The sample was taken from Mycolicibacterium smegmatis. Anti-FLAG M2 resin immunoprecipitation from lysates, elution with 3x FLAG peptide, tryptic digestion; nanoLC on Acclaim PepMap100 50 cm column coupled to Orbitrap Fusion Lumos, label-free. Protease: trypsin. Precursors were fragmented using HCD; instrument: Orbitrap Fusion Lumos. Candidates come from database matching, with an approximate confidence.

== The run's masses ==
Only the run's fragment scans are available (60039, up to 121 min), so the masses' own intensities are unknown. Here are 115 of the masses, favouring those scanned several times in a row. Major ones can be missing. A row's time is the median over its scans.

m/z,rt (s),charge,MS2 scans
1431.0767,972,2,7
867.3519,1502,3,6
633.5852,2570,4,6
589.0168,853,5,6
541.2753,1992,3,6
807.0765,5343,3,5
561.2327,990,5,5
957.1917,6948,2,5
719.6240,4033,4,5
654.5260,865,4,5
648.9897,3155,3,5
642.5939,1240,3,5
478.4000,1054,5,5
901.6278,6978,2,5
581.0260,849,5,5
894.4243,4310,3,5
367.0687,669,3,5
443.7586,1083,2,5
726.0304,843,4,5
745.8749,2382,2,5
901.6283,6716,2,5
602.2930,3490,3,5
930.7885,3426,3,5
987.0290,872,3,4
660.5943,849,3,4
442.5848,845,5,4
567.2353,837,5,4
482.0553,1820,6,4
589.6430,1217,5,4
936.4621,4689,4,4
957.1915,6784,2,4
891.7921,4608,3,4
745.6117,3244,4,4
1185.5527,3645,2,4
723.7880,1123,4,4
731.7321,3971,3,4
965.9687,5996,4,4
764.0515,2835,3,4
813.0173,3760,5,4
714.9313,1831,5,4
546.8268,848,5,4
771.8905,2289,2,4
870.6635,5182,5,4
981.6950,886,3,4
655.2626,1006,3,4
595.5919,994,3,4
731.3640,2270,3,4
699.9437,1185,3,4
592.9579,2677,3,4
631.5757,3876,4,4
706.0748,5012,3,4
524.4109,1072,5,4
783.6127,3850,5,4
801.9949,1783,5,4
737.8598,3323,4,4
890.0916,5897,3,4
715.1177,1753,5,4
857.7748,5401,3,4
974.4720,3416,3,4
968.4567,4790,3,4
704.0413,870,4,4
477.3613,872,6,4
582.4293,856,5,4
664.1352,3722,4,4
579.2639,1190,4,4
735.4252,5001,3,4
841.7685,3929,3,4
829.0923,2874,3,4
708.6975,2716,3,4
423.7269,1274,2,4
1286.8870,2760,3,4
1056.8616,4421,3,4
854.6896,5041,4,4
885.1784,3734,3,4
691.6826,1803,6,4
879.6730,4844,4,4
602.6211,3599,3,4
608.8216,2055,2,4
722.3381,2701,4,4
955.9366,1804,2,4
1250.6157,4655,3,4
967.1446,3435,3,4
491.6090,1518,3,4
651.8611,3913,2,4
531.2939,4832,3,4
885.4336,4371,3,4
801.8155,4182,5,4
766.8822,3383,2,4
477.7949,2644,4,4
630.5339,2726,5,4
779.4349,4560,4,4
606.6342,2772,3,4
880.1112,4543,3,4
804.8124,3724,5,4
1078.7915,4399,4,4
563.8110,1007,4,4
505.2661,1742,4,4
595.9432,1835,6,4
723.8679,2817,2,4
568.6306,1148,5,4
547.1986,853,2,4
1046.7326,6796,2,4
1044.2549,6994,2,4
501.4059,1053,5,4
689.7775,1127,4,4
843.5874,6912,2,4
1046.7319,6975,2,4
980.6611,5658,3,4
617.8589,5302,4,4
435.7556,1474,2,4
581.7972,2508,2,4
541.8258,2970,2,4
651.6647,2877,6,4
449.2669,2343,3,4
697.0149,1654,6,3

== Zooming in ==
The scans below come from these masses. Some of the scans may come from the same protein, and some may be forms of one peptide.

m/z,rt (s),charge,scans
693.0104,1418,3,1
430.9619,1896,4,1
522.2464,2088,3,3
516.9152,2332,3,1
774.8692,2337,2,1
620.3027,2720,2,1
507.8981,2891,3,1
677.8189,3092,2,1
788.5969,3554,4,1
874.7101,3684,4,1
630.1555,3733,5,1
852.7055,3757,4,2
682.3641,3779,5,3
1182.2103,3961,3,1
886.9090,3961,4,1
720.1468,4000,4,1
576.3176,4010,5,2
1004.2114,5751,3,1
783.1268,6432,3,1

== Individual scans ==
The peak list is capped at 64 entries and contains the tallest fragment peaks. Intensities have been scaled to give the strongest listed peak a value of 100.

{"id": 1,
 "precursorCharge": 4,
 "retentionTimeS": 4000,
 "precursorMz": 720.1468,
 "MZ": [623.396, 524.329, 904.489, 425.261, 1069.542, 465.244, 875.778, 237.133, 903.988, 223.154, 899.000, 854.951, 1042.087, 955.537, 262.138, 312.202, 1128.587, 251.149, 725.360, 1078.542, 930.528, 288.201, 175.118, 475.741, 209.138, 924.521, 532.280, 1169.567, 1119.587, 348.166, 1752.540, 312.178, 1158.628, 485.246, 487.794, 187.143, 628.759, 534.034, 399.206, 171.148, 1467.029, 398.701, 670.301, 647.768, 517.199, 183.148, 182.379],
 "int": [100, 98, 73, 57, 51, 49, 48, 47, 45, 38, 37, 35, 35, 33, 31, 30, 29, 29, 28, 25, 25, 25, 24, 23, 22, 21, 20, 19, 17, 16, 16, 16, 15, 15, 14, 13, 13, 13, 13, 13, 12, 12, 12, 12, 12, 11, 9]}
Call: HVEVPYAATIIDRIEVFDSVVVIHR (confidence 0.99)
Peak identities:
- y1, 175.12
- a2, 209.14
- internal IH-CO, 223.15
- b2, 237.13
- internal IH, 251.15
- y2, 312.18
- y5++, 312.20
- b3-H2O, 348.17
- b7++, 398.70
- b7++ 13C, 399.21
- y3, 425.26
- b4, 465.24
- b9-H2O++, 475.74
- y4, 524.33
- b10-H2O++, 532.28
- y5, 623.40
- b6, 725.36
- y15++, 899.00
- b16++, 903.99
- b16++ 13C, 904.49
- y8, 924.52
- y16++, 955.54
- b19-H2O++, 1069.54
- b19++, 1078.54
- y20++, 1158.63

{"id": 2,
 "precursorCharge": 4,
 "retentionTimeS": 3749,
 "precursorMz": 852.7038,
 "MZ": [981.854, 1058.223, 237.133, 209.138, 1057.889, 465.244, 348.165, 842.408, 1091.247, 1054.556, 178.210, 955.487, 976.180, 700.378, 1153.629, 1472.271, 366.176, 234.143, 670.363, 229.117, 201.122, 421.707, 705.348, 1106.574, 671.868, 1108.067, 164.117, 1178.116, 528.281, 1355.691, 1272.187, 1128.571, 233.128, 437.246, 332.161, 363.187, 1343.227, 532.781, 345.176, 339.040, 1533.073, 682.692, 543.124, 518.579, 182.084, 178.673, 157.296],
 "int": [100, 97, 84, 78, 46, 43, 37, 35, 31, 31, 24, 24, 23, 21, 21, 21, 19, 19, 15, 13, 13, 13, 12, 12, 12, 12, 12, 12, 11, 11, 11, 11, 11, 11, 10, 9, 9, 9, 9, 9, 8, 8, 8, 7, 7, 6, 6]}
Compared with scan 1, the neutral mass is about 530.23 Da heavier. Recurring here: scan 1's b2 and b4. Shifted by that mass: scan 1's y1 to 705.35 (y6 here), y2 to 842.41 (y7 here), y3 to 955.49 (y8 here), y4 to 1054.56 (y9 here), y5 to 1153.63 (y10 here).
Call: HVEVPYAATIIDRIEVFDSVVVIHRADESK (confidence 0.90)
Peak identities:
- internal VE-CO, 201.12
- a2, 209.14
- internal VE, 229.12
- b4++, 233.13
- y2, 234.14
- b2, 237.13
- internal PYA, 332.16
- y3-H2O, 345.18
- b3-H2O, 348.17
- y3, 363.19
- b3, 366.18
- y7++, 421.71
- a4, 437.25
- b4, 465.24
- y12++, 670.36
- y18+++, 700.38
- y6, 705.35
- y7, 842.41
- y8, 955.49
- y26+++, 981.85
- y9, 1054.56
- y28+++, 1057.89
- y28+++ 13C, 1058.22
- y10, 1153.63
- b24-H2O++, 1343.23
- y26++, 1472.27

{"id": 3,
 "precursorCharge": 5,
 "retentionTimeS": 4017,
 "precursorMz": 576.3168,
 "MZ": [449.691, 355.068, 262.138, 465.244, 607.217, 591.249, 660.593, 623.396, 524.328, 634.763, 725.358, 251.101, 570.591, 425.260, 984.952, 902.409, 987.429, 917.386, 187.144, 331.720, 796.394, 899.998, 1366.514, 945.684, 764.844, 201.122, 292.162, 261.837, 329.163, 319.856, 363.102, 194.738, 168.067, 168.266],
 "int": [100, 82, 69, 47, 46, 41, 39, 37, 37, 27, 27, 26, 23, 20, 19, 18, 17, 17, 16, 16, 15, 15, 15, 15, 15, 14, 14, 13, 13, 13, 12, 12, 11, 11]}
Same neutral mass as scan 1, in a different charge state and at about the same time. Shared peaks include that scan's b4, b6, y3, y4 and y5.
Call: HVEVPYAATIIDRIEVFDSVVVIHR (confidence 0.90)
Peak identities:
- y3, 425.26
- b4, 465.24
- y4, 524.33
- y5, 623.40
- b6, 725.36
- b7, 796.39

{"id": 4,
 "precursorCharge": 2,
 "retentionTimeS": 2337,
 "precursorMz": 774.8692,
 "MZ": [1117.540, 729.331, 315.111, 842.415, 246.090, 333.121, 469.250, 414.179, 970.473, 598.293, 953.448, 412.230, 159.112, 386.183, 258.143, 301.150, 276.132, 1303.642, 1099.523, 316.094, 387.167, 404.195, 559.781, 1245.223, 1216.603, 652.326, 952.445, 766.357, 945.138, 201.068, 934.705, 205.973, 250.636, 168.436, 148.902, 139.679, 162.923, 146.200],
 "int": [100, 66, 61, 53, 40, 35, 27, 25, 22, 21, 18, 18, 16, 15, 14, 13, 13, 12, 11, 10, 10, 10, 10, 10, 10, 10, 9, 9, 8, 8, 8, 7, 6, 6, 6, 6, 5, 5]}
Call: MNSVFQIMEGHQK (confidence 0.99)
Peak identities:
- b2, 246.09
- y2-NH3, 258.14
- internal FQ, 276.13
- internal NSV, 301.15
- b3-H2O, 315.11
- b3-NH3, 316.09
- b3, 333.12
- y3, 412.23
- b4-H2O, 414.18
- y4, 469.25
- y5, 598.29
- y11++, 652.33
- y6, 729.33
- precursor-NH3++, 766.36
- y7, 842.42
- y8-NH3, 953.45
- y8, 970.47
- y9-H2O, 1099.52
- y9, 1117.54
- y10, 1216.60
- y11, 1303.64

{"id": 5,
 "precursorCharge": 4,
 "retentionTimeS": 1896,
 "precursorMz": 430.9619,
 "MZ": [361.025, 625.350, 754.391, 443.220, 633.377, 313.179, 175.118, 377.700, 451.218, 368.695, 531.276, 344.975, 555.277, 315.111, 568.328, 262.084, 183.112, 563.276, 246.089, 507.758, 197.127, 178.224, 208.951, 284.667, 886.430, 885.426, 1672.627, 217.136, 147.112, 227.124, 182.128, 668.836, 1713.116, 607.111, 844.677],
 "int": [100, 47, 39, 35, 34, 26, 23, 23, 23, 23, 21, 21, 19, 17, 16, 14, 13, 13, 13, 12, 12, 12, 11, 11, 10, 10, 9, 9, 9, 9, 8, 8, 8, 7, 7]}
Call: MNSVFQIM(ox)EGHQKR (confidence 0.85); M(ox)NSVFQIMEGHQKR (confidence 0.10)
These differ only in where the modification sits.
Peak identities (first sequence):
- y1, 175.12
- b2, 246.09
- y4++, 284.67
- y5++, 313.18
- b3-H2O, 315.11
- y6-H2O++, 368.70
- y6++, 377.70
- y7++, 451.22
- y8++, 507.76
- y9-NH3++, 563.28
- y4, 568.33
- y5, 625.35
- y6, 754.39

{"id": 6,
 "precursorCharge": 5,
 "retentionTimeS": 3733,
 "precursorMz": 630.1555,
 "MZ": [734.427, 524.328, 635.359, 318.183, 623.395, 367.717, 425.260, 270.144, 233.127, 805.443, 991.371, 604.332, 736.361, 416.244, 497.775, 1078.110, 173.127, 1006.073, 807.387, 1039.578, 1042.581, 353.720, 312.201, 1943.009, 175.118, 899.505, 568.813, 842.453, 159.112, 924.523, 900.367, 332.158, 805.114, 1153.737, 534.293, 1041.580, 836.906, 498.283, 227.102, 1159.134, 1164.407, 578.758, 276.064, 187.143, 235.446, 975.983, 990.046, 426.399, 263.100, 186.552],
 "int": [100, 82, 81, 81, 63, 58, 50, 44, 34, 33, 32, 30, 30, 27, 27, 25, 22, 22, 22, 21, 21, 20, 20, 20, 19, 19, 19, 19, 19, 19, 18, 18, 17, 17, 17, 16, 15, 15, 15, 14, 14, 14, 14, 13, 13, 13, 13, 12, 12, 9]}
Relative to scan 1, this peptide measures about 269.18 Da heavier. The peaks in common include scan 1's y1, y3, y4, y5, y5++ and y8. Moved by the same mass: scan 1's b4 to 734.43 (b6 here).
Call: LRHVEVPYAATIIDRIEVFDSVVVIHR (confidence 0.90)
Peak identities:
- y1, 175.12
- internal FD, 263.10
- y5++, 312.20
- b5++, 318.18
- internal PYA, 332.16
- b6++, 367.72
- b7++, 416.24
- y3, 425.26
- b8++, 497.78
- y4, 524.33
- b10++, 568.81
- y5, 623.40
- b5, 635.36
- b6, 734.43
- y21+++, 805.11
- y21+++ 13C, 805.44
- y14++, 842.45
- y8, 924.52
- y17++, 1006.07
- y18++, 1041.58

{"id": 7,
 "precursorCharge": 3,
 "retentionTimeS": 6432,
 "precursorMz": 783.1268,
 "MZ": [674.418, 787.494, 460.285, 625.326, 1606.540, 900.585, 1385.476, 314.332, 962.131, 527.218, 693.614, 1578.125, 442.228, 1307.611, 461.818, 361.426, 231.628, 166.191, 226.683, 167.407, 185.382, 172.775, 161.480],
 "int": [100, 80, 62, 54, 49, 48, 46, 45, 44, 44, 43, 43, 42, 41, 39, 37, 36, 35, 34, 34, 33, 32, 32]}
Call: GVDGLGAPQLAGAAAVVLLLTLATR (confidence 0.60); another sequence or form (confidence 0.40)
Peak identities:
- b5, 442.23
- y4, 460.29
- y6, 674.42
- y7, 787.49
- y8, 900.59

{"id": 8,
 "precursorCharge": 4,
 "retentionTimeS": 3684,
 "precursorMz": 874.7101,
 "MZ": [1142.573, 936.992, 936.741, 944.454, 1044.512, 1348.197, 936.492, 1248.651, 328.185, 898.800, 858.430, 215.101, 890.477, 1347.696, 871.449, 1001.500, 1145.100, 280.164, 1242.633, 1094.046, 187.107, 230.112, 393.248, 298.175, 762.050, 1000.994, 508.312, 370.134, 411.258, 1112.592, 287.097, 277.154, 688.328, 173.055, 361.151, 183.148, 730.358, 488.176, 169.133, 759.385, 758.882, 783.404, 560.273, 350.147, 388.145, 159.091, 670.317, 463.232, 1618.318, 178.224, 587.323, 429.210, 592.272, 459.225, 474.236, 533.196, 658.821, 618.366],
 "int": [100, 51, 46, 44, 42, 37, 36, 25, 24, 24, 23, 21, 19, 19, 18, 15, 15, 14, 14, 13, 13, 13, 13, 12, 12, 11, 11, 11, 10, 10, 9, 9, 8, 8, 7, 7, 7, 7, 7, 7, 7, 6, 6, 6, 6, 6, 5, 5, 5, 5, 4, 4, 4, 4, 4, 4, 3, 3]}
Call: no reliable match

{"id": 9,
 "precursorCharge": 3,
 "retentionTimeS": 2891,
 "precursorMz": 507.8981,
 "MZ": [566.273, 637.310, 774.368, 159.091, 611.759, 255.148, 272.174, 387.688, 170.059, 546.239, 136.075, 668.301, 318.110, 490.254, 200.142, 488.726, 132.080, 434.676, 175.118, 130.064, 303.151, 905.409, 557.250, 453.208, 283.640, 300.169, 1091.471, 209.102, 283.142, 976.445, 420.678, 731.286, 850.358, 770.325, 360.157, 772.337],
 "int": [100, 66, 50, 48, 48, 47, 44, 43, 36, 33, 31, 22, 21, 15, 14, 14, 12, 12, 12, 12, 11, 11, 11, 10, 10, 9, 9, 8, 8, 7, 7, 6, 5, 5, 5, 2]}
Call: WLMDAMHAPYMR (confidence 0.99)
Peak identities:
- Y immonium, 136.08
- W immonium, 159.09
- y1, 175.12
- internal HA, 209.10
- a2, 272.17
- y4++, 283.64
- b2, 300.17
- internal MDA, 318.11
- internal LMD, 360.16
- y6++, 387.69
- y7++, 453.21
- y8++, 488.73
- b4, 546.24
- y4, 566.27
- y10++, 611.76
- y5, 637.31
- y11++, 668.30
- y6, 774.37
- y7, 905.41
- y8, 976.45
- y9, 1091.47

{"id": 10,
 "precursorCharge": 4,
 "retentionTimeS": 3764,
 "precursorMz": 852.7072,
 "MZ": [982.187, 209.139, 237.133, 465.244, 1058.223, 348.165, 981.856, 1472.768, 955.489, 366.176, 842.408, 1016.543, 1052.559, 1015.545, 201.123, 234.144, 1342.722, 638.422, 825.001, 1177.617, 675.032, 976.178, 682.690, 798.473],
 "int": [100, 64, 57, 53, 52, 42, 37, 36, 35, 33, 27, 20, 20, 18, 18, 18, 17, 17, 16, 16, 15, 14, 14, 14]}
Same precursor as scan 2 and at about the same time. Recurring here: scan 2's b2, b3, b4, y2, y7, y8 and y26+++.
Call: HVEVPYAATIIDRIEVFDSVVVIHRADESK (confidence 0.60); another sequence or form (confidence 0.40)
Peak identities:
- a2, 209.14
- y2, 234.14
- b2, 237.13
- b3-H2O, 348.17
- b3, 366.18
- b4, 465.24
- y7, 842.41
- y8, 955.49
- y26+++, 981.86
- y26+++ 13C, 982.19
- b21++, 1177.62

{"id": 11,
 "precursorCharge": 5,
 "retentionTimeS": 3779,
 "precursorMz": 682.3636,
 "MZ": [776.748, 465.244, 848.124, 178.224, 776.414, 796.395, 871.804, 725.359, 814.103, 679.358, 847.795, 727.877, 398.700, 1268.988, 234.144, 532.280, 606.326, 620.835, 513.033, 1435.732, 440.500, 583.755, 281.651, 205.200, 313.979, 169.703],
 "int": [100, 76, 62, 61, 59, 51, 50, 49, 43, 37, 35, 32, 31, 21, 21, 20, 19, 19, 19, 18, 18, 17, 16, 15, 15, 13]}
Compared with scan 1, the neutral mass is about 530.22 Da heavier. Recurring here: that scan's b4, b6 and b7++.
Call: HVEVPYAATIIDRIEVFDSVVVIHRADESK (confidence 0.90)
Peak identities:
- y2, 234.14
- b5++, 281.65
- b7++, 398.70
- b4, 465.24
- b10-H2O++, 532.28
- b6, 725.36
- y13++, 727.88
- y20+++, 776.41
- y20+++ 13C, 776.75
- b7, 796.40
- y21+++, 814.10
- y22+++, 847.80
- y22+++ 13C, 848.12

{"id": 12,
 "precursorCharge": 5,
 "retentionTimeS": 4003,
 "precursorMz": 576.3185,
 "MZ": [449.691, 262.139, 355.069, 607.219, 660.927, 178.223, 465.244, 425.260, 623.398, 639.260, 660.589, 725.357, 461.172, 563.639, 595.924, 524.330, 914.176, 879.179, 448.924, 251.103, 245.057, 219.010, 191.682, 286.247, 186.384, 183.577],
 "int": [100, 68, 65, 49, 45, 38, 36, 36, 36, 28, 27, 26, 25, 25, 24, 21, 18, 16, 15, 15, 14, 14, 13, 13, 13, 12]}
Same neutral mass as scan 1, in a different charge state and at about the same time. Shared peaks include that scan's b4, b6, y3, y4 and y5.
Call: HVEVPYAATIIDRIEVFDSVVVIHR (confidence 0.90)
Peak identities:
- y3, 425.26
- b4, 465.24
- y4, 524.33
- y5, 623.40
- b6, 725.36
- y24+++, 914.18

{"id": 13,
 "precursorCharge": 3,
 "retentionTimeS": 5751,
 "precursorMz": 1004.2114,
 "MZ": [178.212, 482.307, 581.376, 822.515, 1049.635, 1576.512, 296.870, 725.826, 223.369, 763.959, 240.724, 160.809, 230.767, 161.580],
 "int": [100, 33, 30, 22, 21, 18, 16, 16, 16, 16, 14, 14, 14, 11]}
Call: YNSLDMSESLLLAATPALAGAVGLAVPLPR (confidence 0.60); another sequence or form (confidence 0.40)
Peak identities:
- y4, 482.31
- y5, 581.38
- y8, 822.52
- y11, 1049.64

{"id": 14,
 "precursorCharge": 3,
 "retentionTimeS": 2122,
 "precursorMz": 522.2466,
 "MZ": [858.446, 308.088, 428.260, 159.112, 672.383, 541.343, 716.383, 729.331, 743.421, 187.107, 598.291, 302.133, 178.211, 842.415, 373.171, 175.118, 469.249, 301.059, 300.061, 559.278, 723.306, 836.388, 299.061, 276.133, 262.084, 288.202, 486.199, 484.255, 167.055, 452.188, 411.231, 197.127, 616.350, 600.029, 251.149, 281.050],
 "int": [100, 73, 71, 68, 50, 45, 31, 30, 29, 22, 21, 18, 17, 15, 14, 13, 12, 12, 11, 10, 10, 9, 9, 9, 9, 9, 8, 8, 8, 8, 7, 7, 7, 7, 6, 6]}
Compared with scan 4, this peptide measures about 15.99 Da heavier. Shared peaks include that scan's y4, y5, y6 and y7. Moved by the same mass: scan 4's b2 to 262.08.
Call: M(ox)NSVFQIMEGHQK (confidence 0.90)
Peak identities:
- b2, 262.08
- y4, 469.25
- y9++, 559.28
- y5, 598.29
- b6, 723.31
- y6, 729.33
- b7, 836.39
- y7, 842.42
Further peaks fit a co-eluting peptide: SVDAMIPVGR, charge 2, m/z 522.78; its peaks: y1 175.12, b2 187.11, b3 302.13, b4 373.17, y4 428.26, y5 541.34, y6 672.38, y7 743.42, y8 858.45

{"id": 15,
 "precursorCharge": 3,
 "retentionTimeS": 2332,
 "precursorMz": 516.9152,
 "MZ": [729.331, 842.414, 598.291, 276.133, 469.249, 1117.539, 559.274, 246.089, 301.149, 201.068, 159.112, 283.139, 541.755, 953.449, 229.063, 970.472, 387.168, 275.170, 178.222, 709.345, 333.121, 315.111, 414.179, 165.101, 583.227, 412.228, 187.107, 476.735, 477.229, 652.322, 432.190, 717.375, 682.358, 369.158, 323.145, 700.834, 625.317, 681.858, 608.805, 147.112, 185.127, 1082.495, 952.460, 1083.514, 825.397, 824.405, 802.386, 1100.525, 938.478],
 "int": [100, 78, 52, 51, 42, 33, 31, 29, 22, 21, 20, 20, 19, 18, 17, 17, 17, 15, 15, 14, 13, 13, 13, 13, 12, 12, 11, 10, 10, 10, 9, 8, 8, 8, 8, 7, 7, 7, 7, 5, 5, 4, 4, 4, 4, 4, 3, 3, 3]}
Same neutral mass as scan 4, at another charge and at about the same time. Shared peaks include that scan's y3, y4, y5, y6, y7, y8, y9 and y11++.
Call: MNSVFQIMEGHQK (confidence 0.99)
Peak identities:
- y1, 147.11
- internal SV-CO, 159.11
- internal SV, 187.11
- b2-NH3, 229.06
- b2, 246.09
- y2, 275.17
- internal FQ, 276.13
- internal NSV-H2O, 283.14
- internal NSV, 301.15
- b3-H2O, 315.11
- internal GHQ, 323.15
- b3, 333.12
- y3, 412.23
- b4-H2O, 414.18
- b4, 432.19
- y4, 469.25
- y8-H2O++, 476.74
- y8-NH3++, 477.23
- y9++, 559.27
- y5, 598.29
- y10++, 608.81
- y11++, 652.32
- y12-NH3++, 700.83
- y12++, 709.35
- y6, 729.33
- b7-H2O, 802.39
- y7-H2O, 824.41
- y7, 842.41
- y8-H2O, 952.46
- y8-NH3, 953.45
- y8, 970.47
- y9, 1117.54

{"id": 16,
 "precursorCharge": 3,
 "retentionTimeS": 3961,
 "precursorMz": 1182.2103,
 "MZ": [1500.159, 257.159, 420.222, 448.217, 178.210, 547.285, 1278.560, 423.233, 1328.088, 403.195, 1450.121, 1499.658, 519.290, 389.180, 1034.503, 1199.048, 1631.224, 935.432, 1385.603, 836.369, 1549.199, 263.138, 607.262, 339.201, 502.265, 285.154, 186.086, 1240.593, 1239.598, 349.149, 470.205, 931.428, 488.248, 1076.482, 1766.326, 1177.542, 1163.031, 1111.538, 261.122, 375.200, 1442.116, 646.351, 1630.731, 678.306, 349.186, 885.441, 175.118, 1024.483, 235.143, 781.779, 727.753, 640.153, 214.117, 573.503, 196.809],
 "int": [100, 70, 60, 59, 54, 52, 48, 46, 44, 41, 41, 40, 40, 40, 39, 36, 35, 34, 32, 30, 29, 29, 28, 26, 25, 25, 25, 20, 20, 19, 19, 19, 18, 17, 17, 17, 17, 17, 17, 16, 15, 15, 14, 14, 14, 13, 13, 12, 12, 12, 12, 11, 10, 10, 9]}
Call: AGGVYVVEDVC(cam)ANYWTSYRDQPESFIDFTR (confidence 0.99)
Peak identities:
- y1, 175.12
- b3, 186.09
- internal GGV, 214.12
- a4, 257.16
- y4-NH3++, 261.12
- b4, 285.15
- internal ANY, 349.15
- a5, 420.22
- y3, 423.23
- b5, 448.22
- a6, 519.29
- b6, 547.29
- b7, 646.35
- y7, 885.44
- y15++, 931.43
- y16++, 1024.48
- y9, 1111.54
- y18++, 1163.03
- y10, 1239.60
- y10 13C, 1240.59
- y20++, 1278.56
- y21++, 1328.09
- y22++, 1385.60
- y23++, 1450.12
- y24++, 1499.66
- y24++ 13C, 1500.16
- y25++, 1549.20
- y26++, 1630.73
- y26++ 13C, 1631.22

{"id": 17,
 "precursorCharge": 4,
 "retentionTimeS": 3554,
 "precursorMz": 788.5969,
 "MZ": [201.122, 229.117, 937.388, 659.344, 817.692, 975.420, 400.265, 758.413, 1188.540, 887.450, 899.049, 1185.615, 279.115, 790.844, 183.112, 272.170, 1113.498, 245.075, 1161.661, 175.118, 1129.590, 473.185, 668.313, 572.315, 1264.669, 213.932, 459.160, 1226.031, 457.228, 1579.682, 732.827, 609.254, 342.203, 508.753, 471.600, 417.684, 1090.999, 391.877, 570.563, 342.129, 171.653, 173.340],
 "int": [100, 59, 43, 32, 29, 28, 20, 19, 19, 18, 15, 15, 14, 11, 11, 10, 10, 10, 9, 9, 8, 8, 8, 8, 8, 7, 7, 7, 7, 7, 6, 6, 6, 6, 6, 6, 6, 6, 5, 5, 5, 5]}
Call: DLLDEDPEDHFFVDEFGDEEVSGDKPR (confidence 0.99)
Peak identities:
- y1, 175.12
- a2, 201.12
- b2, 229.12
- internal DE, 245.08
- y2, 272.17
- internal EDP, 342.13
- b3, 342.20
- y3, 400.27
- b4, 457.23
- internal LDED, 473.19
- y9++, 508.75
- y5, 572.32
- y6, 659.34
- y12++, 668.31
- y13++, 732.83
- y7, 758.41
- y21+++, 817.69
- y8, 887.45
- y23+++, 899.05
- y24+++, 937.39
- y10-H2O, 1113.50
- y11, 1188.54
- y21++, 1226.03
- y14, 1579.68

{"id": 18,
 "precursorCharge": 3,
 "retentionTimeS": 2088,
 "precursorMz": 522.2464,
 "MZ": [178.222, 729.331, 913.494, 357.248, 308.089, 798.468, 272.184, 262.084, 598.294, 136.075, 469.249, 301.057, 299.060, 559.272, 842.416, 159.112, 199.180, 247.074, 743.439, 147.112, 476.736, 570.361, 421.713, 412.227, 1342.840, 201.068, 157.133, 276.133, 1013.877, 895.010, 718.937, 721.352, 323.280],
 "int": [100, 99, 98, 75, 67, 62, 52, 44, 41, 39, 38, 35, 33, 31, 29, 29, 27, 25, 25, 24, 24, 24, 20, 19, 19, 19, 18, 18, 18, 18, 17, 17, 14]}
Same precursor as scan 14. The peaks in common include that scan's b2, y4, y5, y6, y7 and y9++.
Call: M(ox)NSVFQIMEGHQK (confidence 0.99)
Peak identities:
- y1, 147.11
- b2, 262.08
- y3, 412.23
- y7++, 421.71
- y4, 469.25
- y8-H2O++, 476.74
- y9++, 559.27
- y5, 598.29
- y6, 729.33
- y7, 842.42

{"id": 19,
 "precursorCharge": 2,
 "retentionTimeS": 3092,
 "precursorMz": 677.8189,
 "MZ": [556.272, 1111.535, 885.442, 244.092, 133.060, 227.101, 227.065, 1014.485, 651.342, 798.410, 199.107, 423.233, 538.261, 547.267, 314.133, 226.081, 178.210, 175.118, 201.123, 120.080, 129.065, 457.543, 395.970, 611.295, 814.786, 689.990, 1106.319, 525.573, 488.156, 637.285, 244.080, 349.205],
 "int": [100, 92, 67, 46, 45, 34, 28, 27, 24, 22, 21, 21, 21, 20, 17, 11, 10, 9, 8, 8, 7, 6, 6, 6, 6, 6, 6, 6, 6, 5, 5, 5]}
Against scan 16, this peptide measures about 2189.99 Da lighter. Recurring here: that scan's y1, y3, y7 and y9.
Call: DQPESFIDFTR (confidence 0.99)
Peak identities:
- F immonium, 120.08
- y1, 175.12
- internal PE-CO, 199.11
- b2-H2O, 226.08
- b2-NH3, 227.07
- internal PE, 227.10
- b2, 244.09
- internal PES, 314.13
- y3, 423.23
- y4, 538.26
- y9-H2O++, 547.27
- y9++, 556.27
- y10-H2O++, 611.30
- y5, 651.34
- y6, 798.41
- y7, 885.44
- y8, 1014.49
- y9, 1111.54

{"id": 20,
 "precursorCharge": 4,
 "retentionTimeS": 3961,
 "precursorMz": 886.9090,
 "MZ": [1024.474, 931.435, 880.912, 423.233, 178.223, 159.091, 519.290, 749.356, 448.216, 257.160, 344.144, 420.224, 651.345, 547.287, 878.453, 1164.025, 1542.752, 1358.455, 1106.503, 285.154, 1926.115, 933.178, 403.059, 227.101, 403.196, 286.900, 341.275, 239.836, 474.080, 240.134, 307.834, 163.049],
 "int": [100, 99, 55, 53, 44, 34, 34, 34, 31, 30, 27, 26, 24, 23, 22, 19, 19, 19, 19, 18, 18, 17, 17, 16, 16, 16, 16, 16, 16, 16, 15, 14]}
Same neutral mass as scan 16, at another charge and at about the same time. Shared peaks include scan 16's b4, b5, b6, y3, y15++ and y16++.
Call: AGGVYVVEDVC(cam)ANYWTSYRDQPESFIDFTR (confidence 0.90)
Peak identities:
- W immonium, 159.09
- internal PE, 227.10
- a4, 257.16
- b4, 285.15
- internal VED, 344.14
- a5, 420.22
- y3, 423.23
- b5, 448.22
- a6, 519.29
- b6, 547.29
- y5, 651.35
- y14++, 880.91
- y15++, 931.44
- y16++, 1024.47

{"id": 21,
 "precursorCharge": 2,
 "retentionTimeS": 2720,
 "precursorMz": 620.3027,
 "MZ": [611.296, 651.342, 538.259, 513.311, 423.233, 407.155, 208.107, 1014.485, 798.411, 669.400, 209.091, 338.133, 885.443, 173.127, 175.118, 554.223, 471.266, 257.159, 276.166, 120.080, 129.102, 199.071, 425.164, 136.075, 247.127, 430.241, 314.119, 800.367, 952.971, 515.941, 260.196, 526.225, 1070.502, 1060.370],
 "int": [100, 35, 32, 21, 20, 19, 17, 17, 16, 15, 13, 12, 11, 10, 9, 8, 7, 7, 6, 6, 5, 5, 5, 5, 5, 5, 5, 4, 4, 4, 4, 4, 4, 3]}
Relative to scan 19, this peptide measures about 115.03 Da lighter. Shared peaks include that scan's y1, y3, y4, y5, y6, y7 and y8.
Call: QPESFIDFTR (confidence 0.99)
Peak identities:
- F immonium, 120.08
- y1, 175.12
- b2-H2O, 208.11
- b2-NH3, 209.09
- y2, 276.17
- b3-NH3, 338.13
- y3, 423.23
- b4-NH3, 425.16
- y4, 538.26
- precursor-H2O++, 611.30
- y5, 651.34
- y6, 798.41
- y7, 885.44
- y8, 1014.49

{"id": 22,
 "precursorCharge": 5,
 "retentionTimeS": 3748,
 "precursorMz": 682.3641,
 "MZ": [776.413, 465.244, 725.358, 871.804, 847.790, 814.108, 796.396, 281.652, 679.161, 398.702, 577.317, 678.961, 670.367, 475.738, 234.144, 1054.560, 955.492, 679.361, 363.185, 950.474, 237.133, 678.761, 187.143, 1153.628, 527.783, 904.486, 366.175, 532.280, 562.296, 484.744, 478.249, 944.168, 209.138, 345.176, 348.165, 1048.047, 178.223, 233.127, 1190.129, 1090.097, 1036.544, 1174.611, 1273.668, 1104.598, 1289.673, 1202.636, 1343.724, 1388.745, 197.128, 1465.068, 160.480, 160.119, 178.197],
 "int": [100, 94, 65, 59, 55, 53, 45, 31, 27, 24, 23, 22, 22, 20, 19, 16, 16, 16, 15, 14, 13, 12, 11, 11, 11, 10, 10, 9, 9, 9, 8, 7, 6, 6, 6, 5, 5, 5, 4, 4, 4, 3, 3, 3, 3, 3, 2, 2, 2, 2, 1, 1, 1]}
The same neutral mass as scan 2, at another charge and at about the same time. Recurring here: scan 2's b4, b4++, y2, y3, y8, y9, y10 and y12++.
Call: HVEVPYAATIIDRIEVFDSVVVIHRADESK (confidence 0.99)
Peak identities:
- internal VP, 197.13
- a2, 209.14
- b4++, 233.13
- y2, 234.14
- b2, 237.13
- b5++, 281.65
- y3-H2O, 345.18
- b3-H2O, 348.17
- y3, 363.19
- b3, 366.18
- b7++, 398.70
- b4, 465.24
- b9-H2O++, 475.74
- y8++, 478.25
- b9++, 484.74
- y9++, 527.78
- b10-H2O++, 532.28
- b5, 562.30
- y10++, 577.32
- y12++, 670.37
- precursor-H2O^5, 678.76
- precursor-NH3^5, 678.96
- precursor-NH3^5 13C, 679.16
- precursor-NH3^5 13C2, 679.36
- b6, 725.36
- y20+++, 776.41
- b7, 796.40
- y21+++, 814.11
- y22+++, 847.79
- b9-H2O, 950.47
- y8, 955.49
- y9-H2O, 1036.54
- y9, 1054.56
- y10, 1153.63

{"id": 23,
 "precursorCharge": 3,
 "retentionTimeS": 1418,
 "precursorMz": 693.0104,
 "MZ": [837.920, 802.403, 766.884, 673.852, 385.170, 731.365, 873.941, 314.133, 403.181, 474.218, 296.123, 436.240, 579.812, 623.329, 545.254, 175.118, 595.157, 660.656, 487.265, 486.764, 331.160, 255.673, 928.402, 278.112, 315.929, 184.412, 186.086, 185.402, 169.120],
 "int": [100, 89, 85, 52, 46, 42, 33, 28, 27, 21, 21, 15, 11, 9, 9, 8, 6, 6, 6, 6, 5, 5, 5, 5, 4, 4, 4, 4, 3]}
Call: (ac)-TSTAAAADTSSVTPGRPSTTR (confidence 0.99)
Peak identities:
- y1, 175.12
- b3-H2O, 314.13
- internal STAA, 331.16
- b4-H2O, 385.17
- b4, 403.18
- y8++, 436.24
- b5, 474.22
- y9++, 486.76
- y9++ 13C, 487.27
- b6, 545.25
- y11++, 579.81
- y12++, 623.33
- y13++, 673.85
- y14++, 731.37
- y15++, 766.88
- y16++, 802.40
- y17++, 837.92

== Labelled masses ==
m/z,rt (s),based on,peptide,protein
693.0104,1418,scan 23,(ac)-TSTAAAADTSSVTPGRPSTTR,Probable conserved transmembrane protein (A0QNJ8)
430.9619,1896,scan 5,MNSVFQIM(ox)EGHQKR (site uncertain),rmt2
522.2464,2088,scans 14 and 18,M(ox)NSVFQIMEGHQK,rmt2
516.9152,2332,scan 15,MNSVFQIMEGHQK,rmt2
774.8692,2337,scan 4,MNSVFQIMEGHQK,rmt2
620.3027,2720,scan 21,QPESFIDFTR,rmt2
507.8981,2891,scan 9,WLMDAMHAPYMR,rmt2
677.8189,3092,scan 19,DQPESFIDFTR,rmt2
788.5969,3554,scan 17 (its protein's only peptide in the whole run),DLLDEDPEDHFFVDEFGDEEVSGDKPR,Uncharacterized protein (A0R3L6) (rests on one peptide)
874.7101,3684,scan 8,unassigned,-
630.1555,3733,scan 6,LRHVEVPYAATIIDRIEVFDSVVVIHR,rmt2
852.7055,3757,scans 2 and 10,HVEVPYAATIIDRIEVFDSVVVIHRADESK,rmt2
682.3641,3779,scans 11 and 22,HVEVPYAATIIDRIEVFDSVVVIHRADESK,rmt2
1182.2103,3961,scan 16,AGGVYVVEDVC(cam)ANYWTSYRDQPESFIDFTR,rmt2
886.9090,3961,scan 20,AGGVYVVEDVC(cam)ANYWTSYRDQPESFIDFTR,rmt2
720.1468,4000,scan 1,HVEVPYAATIIDRIEVFDSVVVIHR,rmt2
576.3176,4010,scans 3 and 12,HVEVPYAATIIDRIEVFDSVVVIHR,rmt2
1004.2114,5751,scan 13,YNSLDMSESLLLAATPALAGAVGLAVPLPR (uncertain),"Probable conserved transmembrane protein (A0QNJ8), if the peptide is right"
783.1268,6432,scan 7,GVDGLGAPQLAGAAAVVLLLTLATR (uncertain),"Probable conserved transmembrane protein (A0QNJ8), if the peptide is right"

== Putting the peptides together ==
- Scans 1, 2, 3, 4, 5, 6, 9, 11, 12, 14, 15, 16, 18, 19, 20, 21 and 22: 9 peptides of Rmt2 (rmt2, Q2YHI2). These scans cover residues 207-294 of its 302 residues. Scan 10 may belong here too.